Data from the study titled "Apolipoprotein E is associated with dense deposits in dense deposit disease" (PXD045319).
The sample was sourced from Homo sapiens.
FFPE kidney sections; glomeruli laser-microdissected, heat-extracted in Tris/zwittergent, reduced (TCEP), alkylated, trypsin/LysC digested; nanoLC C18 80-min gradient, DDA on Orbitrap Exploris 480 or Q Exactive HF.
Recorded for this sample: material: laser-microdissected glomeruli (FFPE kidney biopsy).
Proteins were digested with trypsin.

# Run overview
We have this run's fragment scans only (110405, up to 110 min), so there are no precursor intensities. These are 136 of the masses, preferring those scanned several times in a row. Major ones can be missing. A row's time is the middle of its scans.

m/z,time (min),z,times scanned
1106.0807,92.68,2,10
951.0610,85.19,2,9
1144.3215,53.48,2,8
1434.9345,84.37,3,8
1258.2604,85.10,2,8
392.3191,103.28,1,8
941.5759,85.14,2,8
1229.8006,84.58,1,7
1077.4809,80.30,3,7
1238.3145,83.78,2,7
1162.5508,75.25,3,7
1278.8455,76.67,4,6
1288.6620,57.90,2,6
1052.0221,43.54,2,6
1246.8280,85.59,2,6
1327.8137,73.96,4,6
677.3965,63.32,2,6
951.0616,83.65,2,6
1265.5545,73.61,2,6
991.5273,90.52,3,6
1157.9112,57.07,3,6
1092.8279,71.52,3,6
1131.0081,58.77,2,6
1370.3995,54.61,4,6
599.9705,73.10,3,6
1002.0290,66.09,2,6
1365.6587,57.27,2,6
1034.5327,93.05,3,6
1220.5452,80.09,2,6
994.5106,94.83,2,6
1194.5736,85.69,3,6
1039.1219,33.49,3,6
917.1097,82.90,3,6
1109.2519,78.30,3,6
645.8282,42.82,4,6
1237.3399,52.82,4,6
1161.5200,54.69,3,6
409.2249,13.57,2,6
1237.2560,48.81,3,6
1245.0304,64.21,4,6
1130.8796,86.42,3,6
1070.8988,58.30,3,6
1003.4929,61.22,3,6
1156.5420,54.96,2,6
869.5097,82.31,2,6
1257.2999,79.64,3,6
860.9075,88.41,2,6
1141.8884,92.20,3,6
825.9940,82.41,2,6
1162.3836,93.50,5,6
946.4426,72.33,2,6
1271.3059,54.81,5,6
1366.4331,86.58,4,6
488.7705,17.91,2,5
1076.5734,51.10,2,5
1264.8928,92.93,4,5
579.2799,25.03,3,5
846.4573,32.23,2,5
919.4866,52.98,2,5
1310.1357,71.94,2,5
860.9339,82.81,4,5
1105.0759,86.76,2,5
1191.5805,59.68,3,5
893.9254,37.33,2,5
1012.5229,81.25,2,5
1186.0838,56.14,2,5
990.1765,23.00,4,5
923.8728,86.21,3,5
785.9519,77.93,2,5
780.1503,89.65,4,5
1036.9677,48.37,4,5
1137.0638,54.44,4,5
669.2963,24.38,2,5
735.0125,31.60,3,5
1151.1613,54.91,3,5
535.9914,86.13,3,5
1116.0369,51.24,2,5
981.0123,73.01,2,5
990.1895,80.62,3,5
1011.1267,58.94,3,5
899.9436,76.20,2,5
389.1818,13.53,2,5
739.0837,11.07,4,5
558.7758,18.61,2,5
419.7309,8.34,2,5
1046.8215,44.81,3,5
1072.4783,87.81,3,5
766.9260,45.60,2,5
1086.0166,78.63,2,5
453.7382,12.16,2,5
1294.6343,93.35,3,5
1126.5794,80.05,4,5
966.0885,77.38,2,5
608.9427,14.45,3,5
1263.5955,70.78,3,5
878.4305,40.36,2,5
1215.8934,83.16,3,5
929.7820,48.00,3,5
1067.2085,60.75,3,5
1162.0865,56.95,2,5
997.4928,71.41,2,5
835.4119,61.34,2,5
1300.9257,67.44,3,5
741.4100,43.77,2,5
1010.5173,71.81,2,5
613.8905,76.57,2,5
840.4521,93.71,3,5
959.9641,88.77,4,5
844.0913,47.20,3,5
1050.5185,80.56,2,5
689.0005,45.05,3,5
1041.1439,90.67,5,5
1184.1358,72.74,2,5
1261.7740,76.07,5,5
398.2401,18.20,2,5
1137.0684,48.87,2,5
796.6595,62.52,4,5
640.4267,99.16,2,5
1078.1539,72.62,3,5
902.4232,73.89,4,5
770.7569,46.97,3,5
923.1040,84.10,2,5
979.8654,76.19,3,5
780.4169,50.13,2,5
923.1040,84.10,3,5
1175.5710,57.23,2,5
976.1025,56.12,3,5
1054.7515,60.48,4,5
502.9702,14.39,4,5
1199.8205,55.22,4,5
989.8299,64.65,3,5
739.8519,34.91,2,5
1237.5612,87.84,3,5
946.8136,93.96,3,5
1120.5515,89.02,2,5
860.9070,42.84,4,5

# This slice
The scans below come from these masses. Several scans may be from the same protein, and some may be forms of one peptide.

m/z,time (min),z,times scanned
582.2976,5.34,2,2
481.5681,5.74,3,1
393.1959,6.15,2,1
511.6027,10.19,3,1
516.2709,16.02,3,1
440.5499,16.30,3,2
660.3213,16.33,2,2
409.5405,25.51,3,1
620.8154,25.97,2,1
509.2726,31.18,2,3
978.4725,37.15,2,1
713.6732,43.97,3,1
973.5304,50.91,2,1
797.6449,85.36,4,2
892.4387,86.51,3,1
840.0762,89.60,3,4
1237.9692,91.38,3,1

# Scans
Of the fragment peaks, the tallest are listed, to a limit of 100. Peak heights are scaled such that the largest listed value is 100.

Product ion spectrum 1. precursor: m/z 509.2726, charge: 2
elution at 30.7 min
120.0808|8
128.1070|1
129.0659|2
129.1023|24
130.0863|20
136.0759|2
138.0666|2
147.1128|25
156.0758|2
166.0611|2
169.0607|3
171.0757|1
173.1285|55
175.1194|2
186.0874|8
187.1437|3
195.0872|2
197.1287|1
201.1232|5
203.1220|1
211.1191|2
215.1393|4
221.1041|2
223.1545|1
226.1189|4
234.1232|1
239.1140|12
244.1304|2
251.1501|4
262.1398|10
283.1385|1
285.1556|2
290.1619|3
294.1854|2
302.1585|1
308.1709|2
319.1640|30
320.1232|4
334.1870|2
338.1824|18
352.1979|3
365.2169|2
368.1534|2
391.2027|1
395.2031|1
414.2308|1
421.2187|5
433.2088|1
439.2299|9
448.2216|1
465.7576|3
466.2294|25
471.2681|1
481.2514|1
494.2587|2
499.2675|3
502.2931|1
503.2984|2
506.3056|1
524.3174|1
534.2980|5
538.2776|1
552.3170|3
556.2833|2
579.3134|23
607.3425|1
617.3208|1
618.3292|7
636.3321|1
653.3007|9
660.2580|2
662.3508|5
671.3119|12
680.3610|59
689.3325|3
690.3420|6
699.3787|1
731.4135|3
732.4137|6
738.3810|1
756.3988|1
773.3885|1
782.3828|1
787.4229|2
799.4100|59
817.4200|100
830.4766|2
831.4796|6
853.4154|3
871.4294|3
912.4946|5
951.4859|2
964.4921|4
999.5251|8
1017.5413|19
Ranked matches:
  SLHTLFGDK (99%)
Peak annotations:
immonium F: 120.0808
y1-H2O: 129.1023
y1-NH3: 130.0863
y1: 147.1128
a2: 173.1285
internal TL-CO: 187.1437
internal TL-H2O: 197.1287
b2: 201.1232
internal HT-CO: 211.1191
internal TL: 215.1393
internal HT-H2O: 221.1041
internal LH-CO: 223.1545
internal HT: 239.1140
y2-H2O: 244.1304
internal LH: 251.1501
y2: 262.1398
y5 2+: 290.1619
y3: 319.1640
internal FGD: 320.1232
internal LHT-H2O: 334.1870
b3: 338.1824
internal LHT: 352.1979
b4-H2O: 421.2187
internal LFGD: 433.2088
b4: 439.2299
y4-H2O: 448.2216
y8 2+: 465.7576
y4: 466.2294
internal HTLF: 499.2675
a5: 524.3174
b5-H2O: 534.2980
b5: 552.3170
y5: 579.3134
y6-H2O: 662.3508
y6: 680.3610
b6: 699.3787
b7: 756.3988
y7-H2O: 799.4100
y7: 817.4200
b8-H2O: 853.4154
b8: 871.4294
y8-H2O: 912.4946
parent: 1017.5413
Probable second peptide in the scan: TEHYEEQIEAFK [z=3] - y3 365.2169, b3 368.1534, y4 494.2587, y5 607.3425, b5 660.2580

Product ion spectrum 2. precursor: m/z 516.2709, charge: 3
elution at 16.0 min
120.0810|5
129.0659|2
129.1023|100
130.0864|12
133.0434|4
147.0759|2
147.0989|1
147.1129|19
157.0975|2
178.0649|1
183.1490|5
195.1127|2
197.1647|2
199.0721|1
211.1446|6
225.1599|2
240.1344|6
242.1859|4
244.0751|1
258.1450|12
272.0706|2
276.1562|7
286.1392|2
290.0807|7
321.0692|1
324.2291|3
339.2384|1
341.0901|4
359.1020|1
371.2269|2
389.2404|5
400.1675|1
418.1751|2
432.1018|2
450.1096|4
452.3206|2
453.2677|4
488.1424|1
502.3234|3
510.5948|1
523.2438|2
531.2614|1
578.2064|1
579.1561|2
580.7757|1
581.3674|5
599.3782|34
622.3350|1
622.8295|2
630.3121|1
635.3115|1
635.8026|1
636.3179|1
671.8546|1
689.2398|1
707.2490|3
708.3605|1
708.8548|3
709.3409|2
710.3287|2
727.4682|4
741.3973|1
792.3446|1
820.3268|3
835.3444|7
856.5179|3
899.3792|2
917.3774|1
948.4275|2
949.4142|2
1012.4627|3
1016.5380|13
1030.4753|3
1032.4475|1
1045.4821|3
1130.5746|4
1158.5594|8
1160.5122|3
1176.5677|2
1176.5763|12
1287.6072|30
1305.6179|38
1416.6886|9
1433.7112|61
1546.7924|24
Ranked matches:
  LKEC[Carbamidomethyl]C[Carbamidomethyl]EKPLLEK (99%)
Peak annotations:
y1-H2O: 129.1023
y1-NH3: 130.0864
immonium C(cam): 133.0434
y1: 147.1129
internal PL-CO: 183.1490
internal PL: 211.1446
b2-NH3: 225.1599
b2: 242.1859
y2-H2O: 258.1450
internal EC[Carbamidomethyl]-H2O: 272.0706
y2: 276.1562
internal EC[Carbamidomethyl]: 290.0807
internal C[Carbamidomethyl]C[Carbamidomethyl]: 321.0692
internal PLL: 324.2291
internal KPL: 339.2384
b3: 371.2269
y3: 389.2404
internal KEC[Carbamidomethyl]-H2O: 400.1675
internal KEC[Carbamidomethyl]: 418.1751
internal EC[Carbamidomethyl]C[Carbamidomethyl]-H2O: 432.1018
internal EC[Carbamidomethyl]C[Carbamidomethyl]: 450.1096
internal KPLL: 452.3206
internal PLLE: 453.2677
y4: 502.3234
parent-NH3 3+: 510.5948
b8 2+: 523.2438
b4: 531.2614
internal KEC[Carbamidomethyl]C[Carbamidomethyl]: 578.2064
internal EC[Carbamidomethyl]C[Carbamidomethyl]E: 579.1561
y5-H2O: 581.3674
y5: 599.3782
b10 2+: 636.3179
y11-H2O 2+: 708.3605
y11-NH3 2+: 708.8548
y6: 727.4682
b6: 820.3268
y7: 856.5179
b7: 948.4275
y8: 1016.5380
b8: 1045.4821
a9: 1130.5746
b9: 1158.5594
y9: 1176.5763
y10-H2O: 1287.6072
y10: 1305.6179
y11-NH3: 1416.6886
y11: 1433.7112
parent: 1546.7924

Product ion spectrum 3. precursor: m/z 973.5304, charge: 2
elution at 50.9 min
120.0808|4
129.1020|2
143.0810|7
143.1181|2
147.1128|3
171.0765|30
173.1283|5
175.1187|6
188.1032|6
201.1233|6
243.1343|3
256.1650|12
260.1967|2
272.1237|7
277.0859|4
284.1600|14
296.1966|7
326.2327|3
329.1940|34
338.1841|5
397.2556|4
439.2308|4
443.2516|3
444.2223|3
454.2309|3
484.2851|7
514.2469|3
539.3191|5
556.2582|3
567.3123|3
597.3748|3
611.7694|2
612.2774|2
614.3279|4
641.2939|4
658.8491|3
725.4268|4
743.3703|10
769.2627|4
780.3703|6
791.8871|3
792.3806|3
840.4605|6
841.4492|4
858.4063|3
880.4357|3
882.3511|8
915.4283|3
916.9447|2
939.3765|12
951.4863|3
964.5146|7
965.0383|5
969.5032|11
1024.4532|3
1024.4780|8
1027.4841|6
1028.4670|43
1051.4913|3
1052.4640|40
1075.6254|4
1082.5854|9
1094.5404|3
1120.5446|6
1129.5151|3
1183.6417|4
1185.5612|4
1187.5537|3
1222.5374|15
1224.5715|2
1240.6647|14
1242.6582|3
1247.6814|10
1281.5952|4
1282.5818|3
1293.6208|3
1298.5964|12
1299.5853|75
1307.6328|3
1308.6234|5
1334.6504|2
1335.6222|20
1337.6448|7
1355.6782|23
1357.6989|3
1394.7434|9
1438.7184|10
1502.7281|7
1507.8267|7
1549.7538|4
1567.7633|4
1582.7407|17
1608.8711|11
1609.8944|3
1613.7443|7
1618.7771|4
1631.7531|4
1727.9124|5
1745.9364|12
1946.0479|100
Ranked matches:
  SLHTLFGDK[Methyl]LC[Carbamidomethyl]TVATLR (30%)
Peak annotations:
immonium F: 120.0808
a2: 173.1283
y1: 175.1187
b2: 201.1233
b3: 338.1841
b4: 439.2308
parent-H2O 2+: 964.5146
y9: 1075.6254
y11: 1247.6814
y12: 1394.7434
y13: 1507.8267
y14: 1608.8711
y15-H2O: 1727.9124
y15: 1745.9364
parent: 1946.0479

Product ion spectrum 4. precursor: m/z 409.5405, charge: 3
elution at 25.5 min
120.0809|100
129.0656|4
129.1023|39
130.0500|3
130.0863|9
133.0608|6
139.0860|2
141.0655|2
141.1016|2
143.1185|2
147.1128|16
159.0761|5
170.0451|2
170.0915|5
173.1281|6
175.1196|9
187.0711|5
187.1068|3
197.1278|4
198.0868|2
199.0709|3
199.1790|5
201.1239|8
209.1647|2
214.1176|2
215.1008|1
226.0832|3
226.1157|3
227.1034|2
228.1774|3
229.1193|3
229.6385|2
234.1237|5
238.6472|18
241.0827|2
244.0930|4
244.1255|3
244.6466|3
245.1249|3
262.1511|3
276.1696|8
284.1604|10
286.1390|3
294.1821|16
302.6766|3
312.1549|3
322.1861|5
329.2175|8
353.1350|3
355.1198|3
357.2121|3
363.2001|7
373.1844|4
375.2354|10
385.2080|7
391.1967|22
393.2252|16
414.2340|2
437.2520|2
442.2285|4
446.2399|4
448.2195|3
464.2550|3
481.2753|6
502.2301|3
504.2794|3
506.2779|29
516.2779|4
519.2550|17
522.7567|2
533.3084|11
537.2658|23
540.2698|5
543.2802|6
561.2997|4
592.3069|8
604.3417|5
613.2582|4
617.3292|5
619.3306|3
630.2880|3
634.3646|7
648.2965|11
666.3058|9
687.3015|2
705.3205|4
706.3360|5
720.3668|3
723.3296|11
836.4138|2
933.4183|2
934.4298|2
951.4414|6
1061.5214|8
Ranked matches:
  FKDLGEENFK (99%)
Peak annotations:
immonium F: 120.0809
y1-H2O: 129.1023
y1-NH3: 130.0863
y1: 147.1128
internal GE-CO: 159.0761
internal GE: 187.0711
internal DL-CO: 201.1239
internal EN-H2O: 226.0832
internal DL: 229.1193
internal EN: 244.0930
b2: 276.1696
internal DLG: 286.1390
y2: 294.1821
internal KDL: 357.2121
a3: 363.2001
b3-H2O: 373.1844
b3: 391.1967
internal KDLG: 414.2340
b4: 504.2794
y4-H2O: 519.2550
a5: 533.3084
y4: 537.2658
y9 2+: 540.2698
b5: 561.2997
y5-H2O: 648.2965
y5: 666.3058
y6-H2O: 705.3205
y6: 723.3296
y7: 836.4138
b8: 933.4183
y8: 951.4414
y9-H2O: 1061.5214

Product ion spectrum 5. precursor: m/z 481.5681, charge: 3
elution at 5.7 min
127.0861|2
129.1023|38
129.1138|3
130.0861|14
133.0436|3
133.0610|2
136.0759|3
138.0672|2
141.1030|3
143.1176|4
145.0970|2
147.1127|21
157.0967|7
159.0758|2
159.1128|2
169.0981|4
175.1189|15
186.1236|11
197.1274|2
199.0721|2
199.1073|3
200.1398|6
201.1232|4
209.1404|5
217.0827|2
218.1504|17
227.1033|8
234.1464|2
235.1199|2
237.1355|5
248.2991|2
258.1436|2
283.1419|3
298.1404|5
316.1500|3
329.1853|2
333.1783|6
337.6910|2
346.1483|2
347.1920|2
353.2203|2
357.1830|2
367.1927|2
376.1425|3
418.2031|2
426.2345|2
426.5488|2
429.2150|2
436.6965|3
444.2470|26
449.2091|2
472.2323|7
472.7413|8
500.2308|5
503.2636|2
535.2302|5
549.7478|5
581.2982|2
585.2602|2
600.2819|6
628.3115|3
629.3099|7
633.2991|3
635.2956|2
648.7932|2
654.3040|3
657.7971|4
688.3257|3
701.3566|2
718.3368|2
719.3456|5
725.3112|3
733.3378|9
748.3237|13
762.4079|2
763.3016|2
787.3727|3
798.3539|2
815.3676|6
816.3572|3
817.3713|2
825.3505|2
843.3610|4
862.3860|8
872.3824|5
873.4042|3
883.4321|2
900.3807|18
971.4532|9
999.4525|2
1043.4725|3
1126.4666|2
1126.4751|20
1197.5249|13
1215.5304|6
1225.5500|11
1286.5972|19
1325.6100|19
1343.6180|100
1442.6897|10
Ranked matches:
  VGSKC[Carbamidomethyl]C[Carbamidomethyl]K[Acetyl]HPEAK (85%)
  VGSK[Acetyl]C[Carbamidomethyl]C[Carbamidomethyl]KHPEAK (5%)
Peak annotations under the best match:
a2: 129.1023
y1-NH3: 130.0861
immonium C(cam): 133.0436
immonium K(ac): 143.1176
y1: 147.1127
b2: 157.0967
internal PE-CO: 199.1073
y2-H2O: 200.1398
y2-NH3: 201.1232
y2: 218.1504
internal PE: 227.1033
internal HP: 235.1199
internal PEA: 298.1404
y3-H2O: 329.1853
y3: 347.1920
y4-H2O: 426.2345
y4: 444.2470
b8 2+: 500.2308
y5: 581.2982
y9 2+: 600.2819
y10-NH3 2+: 635.2956
b11 2+: 648.7932
b7: 862.3860
a8: 971.4532
b8: 999.4525
b10: 1225.5500
y10: 1286.5972
y11-H2O: 1325.6100
y11: 1343.6180
parent: 1442.6897

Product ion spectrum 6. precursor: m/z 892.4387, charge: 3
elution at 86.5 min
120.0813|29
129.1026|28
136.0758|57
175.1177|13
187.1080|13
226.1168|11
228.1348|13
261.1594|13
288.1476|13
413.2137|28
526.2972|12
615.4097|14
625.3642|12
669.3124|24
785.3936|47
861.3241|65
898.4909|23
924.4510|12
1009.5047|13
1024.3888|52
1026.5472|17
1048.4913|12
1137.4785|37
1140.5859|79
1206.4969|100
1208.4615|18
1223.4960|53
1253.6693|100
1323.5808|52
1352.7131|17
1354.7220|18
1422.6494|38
Ranked matches: unassigned

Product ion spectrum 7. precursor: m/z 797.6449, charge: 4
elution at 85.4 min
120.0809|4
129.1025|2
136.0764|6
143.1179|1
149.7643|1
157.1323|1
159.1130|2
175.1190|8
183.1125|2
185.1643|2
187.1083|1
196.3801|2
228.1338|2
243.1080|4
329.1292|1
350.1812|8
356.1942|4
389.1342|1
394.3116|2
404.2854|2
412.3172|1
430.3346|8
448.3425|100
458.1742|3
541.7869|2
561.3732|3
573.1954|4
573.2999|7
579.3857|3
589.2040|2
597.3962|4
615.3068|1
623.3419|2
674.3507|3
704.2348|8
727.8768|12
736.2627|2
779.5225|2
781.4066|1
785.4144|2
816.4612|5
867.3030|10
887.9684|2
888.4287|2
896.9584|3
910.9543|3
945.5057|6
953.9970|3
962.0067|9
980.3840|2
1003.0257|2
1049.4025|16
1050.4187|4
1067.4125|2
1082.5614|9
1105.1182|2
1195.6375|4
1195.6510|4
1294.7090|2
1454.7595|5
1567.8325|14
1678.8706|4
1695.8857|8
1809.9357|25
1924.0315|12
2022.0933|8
Ranked matches:
  MPC[Carbamidomethyl]AEDYLSVVLNQLC[Carbamidomethyl]VLHEK[Methyl]TPVSDR (85%)
Peak annotations:
immonium Y: 136.0764
internal SV-CO: 159.1130
y1: 175.1190
internal SV: 187.1083
internal LN: 228.1338
internal NQ: 243.1080
internal PC[Carbamidomethyl]A: 329.1292
internal LNQ: 356.1942
b3: 389.1342
internal PC[Carbamidomethyl]AE: 458.1742
y9 2+: 541.7869
internal PC[Carbamidomethyl]AED: 573.1954
y5: 573.2999
b5: 589.2040
y6: 674.3507
b6: 704.2348
y12 2+: 727.8768
internal PC[Carbamidomethyl]AEDY: 736.2627
y7: 816.4612
b7: 867.3030
y15-NH3 2+: 896.9584
y8: 945.5057
y16 2+: 962.0067
b8: 980.3840
y17-NH3 2+: 1003.0257
b9-H2O: 1049.4025
b9: 1067.4125
y9: 1082.5614
y10: 1195.6375
y11: 1294.7090
y12: 1454.7595
y13: 1567.8325
y14-NH3: 1678.8706
y14: 1695.8857
y15: 1809.9357
y17: 2022.0933

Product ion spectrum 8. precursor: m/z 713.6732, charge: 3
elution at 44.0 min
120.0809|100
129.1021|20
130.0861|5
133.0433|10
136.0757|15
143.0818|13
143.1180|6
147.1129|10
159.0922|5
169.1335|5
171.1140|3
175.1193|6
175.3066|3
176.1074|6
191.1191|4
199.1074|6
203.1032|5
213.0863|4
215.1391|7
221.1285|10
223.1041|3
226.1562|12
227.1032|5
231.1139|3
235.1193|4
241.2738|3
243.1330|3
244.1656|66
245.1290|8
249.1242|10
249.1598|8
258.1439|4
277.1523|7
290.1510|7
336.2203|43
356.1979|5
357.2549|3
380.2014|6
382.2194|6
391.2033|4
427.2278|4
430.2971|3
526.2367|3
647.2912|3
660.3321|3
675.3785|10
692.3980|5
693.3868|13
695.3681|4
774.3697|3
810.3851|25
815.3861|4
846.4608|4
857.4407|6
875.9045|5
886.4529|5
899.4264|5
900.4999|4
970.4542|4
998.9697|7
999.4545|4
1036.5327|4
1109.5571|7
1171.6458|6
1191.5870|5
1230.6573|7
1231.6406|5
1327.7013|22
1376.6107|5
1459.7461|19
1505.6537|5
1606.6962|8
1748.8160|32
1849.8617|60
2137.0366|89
Ranked matches: not identified

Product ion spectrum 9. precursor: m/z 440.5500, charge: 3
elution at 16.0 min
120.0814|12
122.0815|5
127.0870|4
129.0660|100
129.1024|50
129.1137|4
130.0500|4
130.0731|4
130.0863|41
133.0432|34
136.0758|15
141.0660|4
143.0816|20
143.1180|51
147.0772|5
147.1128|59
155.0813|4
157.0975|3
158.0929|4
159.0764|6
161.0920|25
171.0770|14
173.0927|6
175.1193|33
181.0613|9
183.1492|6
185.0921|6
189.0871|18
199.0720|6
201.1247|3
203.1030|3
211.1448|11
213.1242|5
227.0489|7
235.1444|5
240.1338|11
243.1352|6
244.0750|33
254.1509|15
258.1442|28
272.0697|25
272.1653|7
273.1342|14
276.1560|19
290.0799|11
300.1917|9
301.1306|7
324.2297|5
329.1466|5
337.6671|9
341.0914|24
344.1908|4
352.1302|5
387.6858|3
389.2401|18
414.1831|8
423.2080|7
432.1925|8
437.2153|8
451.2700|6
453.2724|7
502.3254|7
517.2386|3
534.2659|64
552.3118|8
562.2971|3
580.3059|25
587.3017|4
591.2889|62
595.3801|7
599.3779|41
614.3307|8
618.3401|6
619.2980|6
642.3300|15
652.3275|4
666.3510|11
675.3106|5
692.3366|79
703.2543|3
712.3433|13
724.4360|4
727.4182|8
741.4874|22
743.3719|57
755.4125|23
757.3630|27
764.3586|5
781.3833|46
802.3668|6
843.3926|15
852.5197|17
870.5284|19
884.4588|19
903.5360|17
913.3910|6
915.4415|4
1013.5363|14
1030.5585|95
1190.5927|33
Against scan 2, the neutral mass is about 227.16 Da lighter. Recurring here: scan 2's y1, y2, y3, y4 and y5.
Ranked matches:
  EC[Carbamidomethyl]C[Carbamidomethyl]EK[Methyl]PLLEK (90%)
Peak annotations:
y1-H2O: 129.1024
y1-NH3: 130.0863
immonium C(cam): 133.0432
y1: 147.1128
y2-H2O: 258.1442
b2-H2O: 272.0697
y2: 276.1560
b2: 290.0799
y5 2+: 300.1917
internal PLL: 324.2297
y8 3+: 344.1908
b5-H2O 2+: 352.1302
y3: 389.2401
internal C[Carbamidomethyl]EK[Methyl]-H2O: 414.1831
internal C[Carbamidomethyl]EK[Methyl]: 432.1925
internal PLLE: 453.2724
y4: 502.3254
y5: 599.3779
b5-H2O: 703.2543
y6: 741.4874
y7-H2O: 852.5197
y7: 870.5284
b7-H2O: 913.3910
y8-NH3: 1013.5363
y8: 1030.5585
y9: 1190.5927

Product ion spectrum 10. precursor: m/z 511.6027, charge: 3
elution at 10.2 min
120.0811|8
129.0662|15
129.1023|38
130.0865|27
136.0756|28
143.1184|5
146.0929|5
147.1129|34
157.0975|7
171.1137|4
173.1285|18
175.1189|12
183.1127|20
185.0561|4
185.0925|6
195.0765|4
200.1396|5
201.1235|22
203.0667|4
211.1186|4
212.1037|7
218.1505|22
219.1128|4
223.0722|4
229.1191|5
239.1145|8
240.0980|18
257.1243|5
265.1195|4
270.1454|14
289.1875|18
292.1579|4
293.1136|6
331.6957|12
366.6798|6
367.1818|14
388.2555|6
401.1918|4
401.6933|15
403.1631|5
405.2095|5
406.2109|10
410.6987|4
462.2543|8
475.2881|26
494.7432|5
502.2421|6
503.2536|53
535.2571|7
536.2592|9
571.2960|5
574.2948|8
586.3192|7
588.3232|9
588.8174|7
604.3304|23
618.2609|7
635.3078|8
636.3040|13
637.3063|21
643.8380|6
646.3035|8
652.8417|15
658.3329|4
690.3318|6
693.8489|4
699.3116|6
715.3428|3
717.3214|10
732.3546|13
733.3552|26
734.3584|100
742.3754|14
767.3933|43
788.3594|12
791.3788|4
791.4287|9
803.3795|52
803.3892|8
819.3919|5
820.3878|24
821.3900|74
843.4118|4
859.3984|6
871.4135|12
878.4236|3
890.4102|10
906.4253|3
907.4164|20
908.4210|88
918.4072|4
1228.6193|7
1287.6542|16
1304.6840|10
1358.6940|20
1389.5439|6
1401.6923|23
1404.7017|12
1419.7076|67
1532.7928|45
Ranked matches:
  LDELRDEGK[Methyl]ASSAK (85%)
Peak annotations:
y1-H2O: 129.1023
y1-NH3: 130.0865
y1: 147.1129
y2-H2O: 200.1396
a2: 201.1235
y2: 218.1505
b2: 229.1191
y7 2+: 331.6957
b10 2+: 571.2960
y11 2+: 588.3232
y12-H2O 2+: 643.8380
y12 2+: 652.8417
b12 2+: 658.3329
b13 2+: 693.8489
b6: 742.3754
y8: 791.4287
b7: 871.4135
b11: 1228.6193
y12-NH3: 1287.6542
y12: 1304.6840
y13-H2O: 1401.6923
y13: 1419.7076
parent: 1532.7928

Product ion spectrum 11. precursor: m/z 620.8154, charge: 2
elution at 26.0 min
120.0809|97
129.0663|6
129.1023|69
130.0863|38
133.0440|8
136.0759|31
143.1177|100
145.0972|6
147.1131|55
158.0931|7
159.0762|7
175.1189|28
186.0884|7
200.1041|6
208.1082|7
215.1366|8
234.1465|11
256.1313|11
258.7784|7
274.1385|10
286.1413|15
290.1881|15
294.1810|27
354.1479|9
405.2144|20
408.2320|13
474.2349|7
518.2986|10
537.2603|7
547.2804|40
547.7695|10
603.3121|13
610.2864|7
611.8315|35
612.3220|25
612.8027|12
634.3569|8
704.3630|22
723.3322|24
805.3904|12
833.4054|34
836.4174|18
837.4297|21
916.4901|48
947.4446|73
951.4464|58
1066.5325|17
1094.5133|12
Relative to scan 4, the neutral mass is about 14.02 Da heavier. Recurring here: scan 4's y1, y2, y4, y6, y7 and y8. Shifted by that mass, divided by the ion's charge: scan 4's b2 to 290.1881, b3 to 405.2144, b4 to 518.2986, b8 to 947.4446, y9 2+ to 547.2804.
Ranked matches:
  FK[Methyl]DLGEENFK (90%)
Peak annotations:
immonium F: 120.0809
y1-H2O: 129.1023
y1-NH3: 130.0863
y1: 147.1131
internal DLG: 286.1413
b2: 290.1881
y2: 294.1810
b3: 405.2144
y3: 408.2320
b8 2+: 474.2349
b4: 518.2986
y4: 537.2603
y9 2+: 547.2804
b9 2+: 547.7695
b6: 704.3630
y6: 723.3322
b7: 833.4054
y7: 836.4174
b8: 947.4446
y8: 951.4464
b9: 1094.5133

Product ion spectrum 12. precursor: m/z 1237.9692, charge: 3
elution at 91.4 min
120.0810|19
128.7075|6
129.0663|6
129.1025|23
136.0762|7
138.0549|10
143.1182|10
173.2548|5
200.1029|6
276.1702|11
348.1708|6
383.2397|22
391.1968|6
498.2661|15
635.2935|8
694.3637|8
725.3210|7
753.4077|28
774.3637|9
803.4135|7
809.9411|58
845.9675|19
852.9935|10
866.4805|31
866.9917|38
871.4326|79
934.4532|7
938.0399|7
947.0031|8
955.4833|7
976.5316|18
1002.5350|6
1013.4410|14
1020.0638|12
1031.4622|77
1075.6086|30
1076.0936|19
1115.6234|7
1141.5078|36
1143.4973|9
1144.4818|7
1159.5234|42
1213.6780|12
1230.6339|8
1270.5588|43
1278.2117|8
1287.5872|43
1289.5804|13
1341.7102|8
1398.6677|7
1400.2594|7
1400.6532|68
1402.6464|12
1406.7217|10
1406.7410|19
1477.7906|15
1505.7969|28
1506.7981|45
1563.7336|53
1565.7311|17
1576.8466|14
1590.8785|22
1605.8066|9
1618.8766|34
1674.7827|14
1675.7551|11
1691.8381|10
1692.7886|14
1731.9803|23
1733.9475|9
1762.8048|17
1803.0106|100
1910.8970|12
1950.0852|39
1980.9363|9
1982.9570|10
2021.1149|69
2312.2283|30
Ranked matches:
  FKDLGEENFK[Methyl]ALVLIAFAQYLQQC[Carbamidomethyl]PFEDHVK (55%)
  FKDLGE[Methyl]ENFKALVLIAFAQYLQQC[Carbamidomethyl]PFEDHVK (15%)
  FKDLGEE[Methyl]NFKALVLIAFAQYLQQC[Carbamidomethyl]PFEDHVK (15%)
Peak annotations under the best match:
immonium F: 120.0810
y1-H2O: 129.1025
immonium Y: 136.0762
internal AQ: 200.1029
b2: 276.1702
y3: 383.2397
b3: 391.1968
y4: 498.2661
y10-H2O 2+: 635.2935
internal PFEDHV: 725.3210
b13 2+: 753.4077
y6: 774.3637
b14 2+: 809.9411
b15 2+: 866.4805
y7: 871.4326
b18-NH3 2+: 1002.5350
y8-H2O: 1013.4410
y8: 1031.4622
y9-H2O: 1141.5078
y9: 1159.5234
y10-NH3: 1270.5588
y10: 1287.5872
y11: 1400.6532
b12: 1406.7410
b13: 1505.7969
b13 13C: 1506.7981
y12: 1563.7336
a14: 1590.8785
b14: 1618.8766
y13-NH3: 1674.7827
b15: 1731.9803
y14: 1762.8048
b16: 1803.0106
b17: 1950.0852
y16: 1980.9363
b18: 2021.1149
b20: 2312.2283

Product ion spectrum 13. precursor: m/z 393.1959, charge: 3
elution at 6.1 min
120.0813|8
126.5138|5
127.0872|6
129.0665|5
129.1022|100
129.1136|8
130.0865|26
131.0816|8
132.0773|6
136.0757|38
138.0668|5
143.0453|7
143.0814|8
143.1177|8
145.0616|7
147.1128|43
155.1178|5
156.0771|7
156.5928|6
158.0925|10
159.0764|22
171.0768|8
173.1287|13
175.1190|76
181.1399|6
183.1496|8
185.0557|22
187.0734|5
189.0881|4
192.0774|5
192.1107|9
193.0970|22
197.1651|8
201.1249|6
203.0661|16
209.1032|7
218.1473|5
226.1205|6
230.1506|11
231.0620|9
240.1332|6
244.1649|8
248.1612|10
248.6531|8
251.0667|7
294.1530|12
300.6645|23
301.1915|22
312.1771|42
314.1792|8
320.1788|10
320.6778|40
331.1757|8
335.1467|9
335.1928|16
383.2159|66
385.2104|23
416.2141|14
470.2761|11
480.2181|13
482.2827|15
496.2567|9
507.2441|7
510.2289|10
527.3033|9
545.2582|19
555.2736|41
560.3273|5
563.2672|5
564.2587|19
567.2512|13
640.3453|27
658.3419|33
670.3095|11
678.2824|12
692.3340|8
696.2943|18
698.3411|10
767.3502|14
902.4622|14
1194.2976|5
Ranked matches:
  DAHK[Formyl]SEVAHR (85%)
Peak annotations:
immonium R: 129.1136
y2 2+: 156.5928
y1-NH3: 158.0925
a2: 159.0764
y1: 175.1190
b2: 187.0734
y3 2+: 192.1107
y2: 312.1771
y8 3+: 331.1757
y3: 383.2159
b4: 480.2181
y4: 482.2827
y8 2+: 496.2567
internal HK[Formyl]SE: 510.2289
b5: 567.2512
b6-H2O: 678.2824
b6: 696.2943

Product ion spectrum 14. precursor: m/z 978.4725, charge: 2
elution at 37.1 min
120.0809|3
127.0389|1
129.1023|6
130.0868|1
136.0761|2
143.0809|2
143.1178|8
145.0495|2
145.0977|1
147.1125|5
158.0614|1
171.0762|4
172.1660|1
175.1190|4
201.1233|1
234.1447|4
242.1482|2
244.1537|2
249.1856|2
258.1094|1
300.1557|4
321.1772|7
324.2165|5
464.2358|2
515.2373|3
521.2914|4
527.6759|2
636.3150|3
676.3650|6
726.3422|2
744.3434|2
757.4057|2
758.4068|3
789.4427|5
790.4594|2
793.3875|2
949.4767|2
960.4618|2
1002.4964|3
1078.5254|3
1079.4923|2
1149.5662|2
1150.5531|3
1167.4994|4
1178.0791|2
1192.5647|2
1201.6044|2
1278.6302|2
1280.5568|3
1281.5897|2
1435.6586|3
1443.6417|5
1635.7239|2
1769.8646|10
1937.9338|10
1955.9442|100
Ranked matches:
  ADLAK[Methyl]YIC[Carbamidomethyl]ENQDSISSK (90%)
Peak annotations:
y1-H2O: 129.1023
y1-NH3: 130.0868
immonium Y: 136.0761
y1: 147.1125
y2: 234.1447
b3: 300.1557
y3: 321.1772
y5: 521.2914
y6: 636.3150
b6: 676.3650
b7: 789.4427
y13 2+: 793.3875
b8: 949.4767
b9: 1078.5254
y10: 1167.4994
b10: 1192.5647
y11: 1280.5568
b12: 1435.6586
y12: 1443.6417
y15: 1769.8646
parent: 1955.9442

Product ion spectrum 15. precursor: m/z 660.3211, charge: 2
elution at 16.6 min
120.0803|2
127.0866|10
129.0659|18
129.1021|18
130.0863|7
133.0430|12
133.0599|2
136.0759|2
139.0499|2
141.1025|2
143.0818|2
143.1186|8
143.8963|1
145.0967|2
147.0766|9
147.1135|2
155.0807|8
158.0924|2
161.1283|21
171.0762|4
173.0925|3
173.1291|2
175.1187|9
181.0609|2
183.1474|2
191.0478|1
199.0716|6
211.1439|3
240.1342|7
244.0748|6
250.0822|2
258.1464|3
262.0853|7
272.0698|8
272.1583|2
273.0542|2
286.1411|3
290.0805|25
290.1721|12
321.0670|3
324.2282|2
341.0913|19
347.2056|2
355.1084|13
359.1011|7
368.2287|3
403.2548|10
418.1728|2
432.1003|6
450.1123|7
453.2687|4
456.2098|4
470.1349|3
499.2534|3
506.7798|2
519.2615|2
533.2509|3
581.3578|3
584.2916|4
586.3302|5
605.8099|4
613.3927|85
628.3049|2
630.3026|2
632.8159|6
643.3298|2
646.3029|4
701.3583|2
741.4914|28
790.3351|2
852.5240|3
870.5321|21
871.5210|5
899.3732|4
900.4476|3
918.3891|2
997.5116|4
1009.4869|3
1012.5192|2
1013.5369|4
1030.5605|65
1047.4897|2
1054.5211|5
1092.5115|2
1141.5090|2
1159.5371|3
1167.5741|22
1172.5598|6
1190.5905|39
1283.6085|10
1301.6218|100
The same neutral mass as scan 9, in a different charge state. A modification may sit on another residue here, which would move the fragments between the two sites. Shared peaks include that scan's b2, y1, y6, y7, y8 and y9.
Ranked matches:
  EC[Carbamidomethyl]C[Carbamidomethyl]EKPLLE[Methyl]K (60%)
  EC[Carbamidomethyl]C[Carbamidomethyl]EKPLLEK[Methyl] (25%)
Peak annotations under the best match:
y1-H2O: 129.1021
y1-NH3: 130.0863
immonium C(cam): 133.0430
y1: 147.1135
internal PL-CO: 183.1474
internal PL: 211.1439
internal EK-H2O: 240.1342
internal EK: 258.1464
a2: 262.0853
b2-H2O: 272.0698
y2-H2O: 272.1583
b2: 290.0805
y2: 290.1721
internal C[Carbamidomethyl]C[Carbamidomethyl]: 321.0670
internal PLL: 324.2282
y3: 403.2548
internal C[Carbamidomethyl]EK: 418.1728
b3-H2O: 432.1003
b3: 450.1123
y8-H2O 2+: 506.7798
y5: 613.3927
y6: 741.4914
y7-H2O: 852.5240
y7: 870.5321
b7-H2O: 899.3732
y8-NH3: 1013.5369
y8: 1030.5605
y9: 1190.5905

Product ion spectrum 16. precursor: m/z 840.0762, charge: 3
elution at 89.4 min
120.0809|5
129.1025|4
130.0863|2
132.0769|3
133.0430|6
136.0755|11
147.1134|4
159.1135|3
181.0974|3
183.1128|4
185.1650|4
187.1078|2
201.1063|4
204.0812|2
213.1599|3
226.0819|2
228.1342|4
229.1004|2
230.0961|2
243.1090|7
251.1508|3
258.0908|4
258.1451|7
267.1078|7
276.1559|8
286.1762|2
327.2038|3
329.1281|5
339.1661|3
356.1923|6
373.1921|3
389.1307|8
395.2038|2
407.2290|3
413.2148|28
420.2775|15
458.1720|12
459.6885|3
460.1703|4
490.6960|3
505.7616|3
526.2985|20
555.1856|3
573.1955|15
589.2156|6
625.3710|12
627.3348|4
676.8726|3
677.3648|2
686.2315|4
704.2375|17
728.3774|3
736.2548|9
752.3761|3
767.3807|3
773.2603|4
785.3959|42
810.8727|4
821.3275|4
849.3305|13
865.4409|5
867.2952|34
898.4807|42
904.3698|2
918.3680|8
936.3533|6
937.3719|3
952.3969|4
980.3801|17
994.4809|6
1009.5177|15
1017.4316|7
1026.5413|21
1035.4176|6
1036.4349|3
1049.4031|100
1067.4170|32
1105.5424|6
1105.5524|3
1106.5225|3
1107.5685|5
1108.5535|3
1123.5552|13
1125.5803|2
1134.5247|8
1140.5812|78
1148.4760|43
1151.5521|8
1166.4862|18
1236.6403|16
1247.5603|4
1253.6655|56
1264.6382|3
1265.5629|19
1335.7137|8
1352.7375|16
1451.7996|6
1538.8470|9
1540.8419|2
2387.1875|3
Against scan 7, the neutral mass is about 669.34 Da lighter. Shared peaks include that scan's b3, b5, b6, b7, b8 and b9. Shifted by that mass: that scan's y7 to 147.1134 (y1 here), y8 to 276.1559 (y2 here), y9 to 413.2148 (y3 here), y10 to 526.2985 (y4 here), y11 to 625.3710 (y5 here).
Ranked matches:
  MPC[Carbamidomethyl]AEDYLSVVLNQLC[Carbamidomethyl]VLHEK (99%)
Peak annotations:
y1-H2O: 129.1025
y1-NH3: 130.0863
immonium C(cam): 133.0430
immonium Y: 136.0755
y1: 147.1134
internal SV-CO: 159.1135
internal VL-CO: 185.1650
internal SV: 187.1078
a2: 201.1063
internal VL: 213.1599
internal LN: 228.1342
b2: 229.1004
internal PC[Carbamidomethyl]-CO: 230.0961
internal NQ: 243.1090
internal LH: 251.1508
internal PC[Carbamidomethyl]: 258.0908
y2-H2O: 258.1451
internal HE: 267.1078
y2: 276.1559
internal SVV: 286.1762
internal VLN: 327.2038
internal PC[Carbamidomethyl]A: 329.1281
internal LNQ: 356.1923
internal LC[Carbamidomethyl]V: 373.1921
b3: 389.1307
y3-H2O: 395.2038
y3: 413.2148
internal PC[Carbamidomethyl]AE: 458.1720
b4: 460.1703
y4: 526.2985
internal PC[Carbamidomethyl]AED: 573.1955
b5: 589.2156
y5: 625.3710
y10 2+: 627.3348
y11 2+: 676.8726
b6-H2O: 686.2315
b6: 704.2375
y6-H2O: 767.3807
y6: 785.3959
b7: 867.2952
y7: 898.4807
a8: 952.3969
b8: 980.3801
y8-NH3: 1009.5177
y8: 1026.5413
b9-H2O: 1049.4031
b9: 1067.4170
y9-NH3: 1123.5552
y9: 1140.5812
b10-H2O: 1148.4760
b10: 1166.4862
y10-NH3: 1236.6403
y10: 1253.6655
b11: 1265.5629
y11-NH3: 1335.7137
y11: 1352.7375
y12: 1451.7996
y13: 1538.8470
y20: 2387.1875

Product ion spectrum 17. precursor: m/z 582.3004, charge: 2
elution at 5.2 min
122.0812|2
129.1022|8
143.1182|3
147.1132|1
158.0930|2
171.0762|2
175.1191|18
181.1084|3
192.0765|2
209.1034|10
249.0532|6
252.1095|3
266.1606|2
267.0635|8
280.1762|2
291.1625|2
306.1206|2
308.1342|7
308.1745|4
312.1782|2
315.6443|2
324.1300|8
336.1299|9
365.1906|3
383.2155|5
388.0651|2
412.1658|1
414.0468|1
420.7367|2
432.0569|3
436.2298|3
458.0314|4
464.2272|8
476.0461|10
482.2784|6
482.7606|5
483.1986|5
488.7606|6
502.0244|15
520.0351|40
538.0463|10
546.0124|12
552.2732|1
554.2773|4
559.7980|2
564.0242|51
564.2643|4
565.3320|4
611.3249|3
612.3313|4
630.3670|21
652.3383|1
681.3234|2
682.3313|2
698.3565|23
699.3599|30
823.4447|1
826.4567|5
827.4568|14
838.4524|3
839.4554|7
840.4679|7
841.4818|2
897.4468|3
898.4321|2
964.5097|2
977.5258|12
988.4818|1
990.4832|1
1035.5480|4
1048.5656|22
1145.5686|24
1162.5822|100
Compared with scan 13, this peptide measures about 13.98 Da lighter. Recurring here: scan 13's y1, y2, y3 and y4.
Ranked matches:
  DAHK[Methyl]SEVAHR (90%)
Peak annotations:
y1-NH3: 158.0930
y1: 175.1191
b3-H2O: 306.1206
y2: 312.1782
b3: 324.1300
y3: 383.2155
y7 2+: 420.7367
y4: 482.2784
y5: 611.3249
y6-NH3: 681.3234
y6: 698.3565
y7-NH3: 823.4447
y7: 840.4679
y8: 977.5258
y9: 1048.5656

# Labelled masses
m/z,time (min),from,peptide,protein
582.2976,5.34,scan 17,DAHK[Methyl]SEVAHR,ALB
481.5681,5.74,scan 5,VGSKC[Carbamidomethyl]C[Carbamidomethyl]K[Acetyl]HPEAK (site uncertain),ALB
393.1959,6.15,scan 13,DAHK[Formyl]SEVAHR,ALB
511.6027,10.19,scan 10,LDELRDEGK[Methyl]ASSAK,ALB
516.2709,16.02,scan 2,LKEC[Carbamidomethyl]C[Carbamidomethyl]EKPLLEK,ALB
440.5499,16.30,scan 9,EC[Carbamidomethyl]C[Carbamidomethyl]EK[Methyl]PLLEK,ALB
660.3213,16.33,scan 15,EC[Carbamidomethyl]C[Carbamidomethyl]EKPLLE[Methyl]K (site uncertain),ALB
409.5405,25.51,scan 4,FKDLGEENFK,ALB
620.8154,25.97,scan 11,FK[Methyl]DLGEENFK,ALB
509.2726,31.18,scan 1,SLHTLFGDK,ALB
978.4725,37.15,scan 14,ADLAK[Methyl]YIC[Carbamidomethyl]ENQDSISSK,ALB
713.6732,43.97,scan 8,unknown,-
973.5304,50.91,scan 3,SLHTLFGDK[Methyl]LC[Carbamidomethyl]TVATLR (only a guess),"ALB, if the peptide is right"
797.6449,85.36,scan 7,MPC[Carbamidomethyl]AEDYLSVVLNQLC[Carbamidomethyl]VLHEK[Methyl]TPVSDR,ALB
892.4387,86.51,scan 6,unknown,-
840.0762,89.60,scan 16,MPC[Carbamidomethyl]AEDYLSVVLNQLC[Carbamidomethyl]VLHEK,ALB
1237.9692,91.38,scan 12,FKDLGEENFK[Methyl]ALVLIAFAQYLQQC[Carbamidomethyl]PFEDHVK (site uncertain),ALB

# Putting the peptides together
- Scans 1, 2, 4, 5, 7, 9, 10, 11, 12, 13, 14, 15, 16 and 17: 11 peptides of Albumin (ALB, P02768). These scans cover residues 25-65, 89-97, 206-219, 282-310, 457-468 and 470-496 of its 609 residues. Scan 3 may belong here too.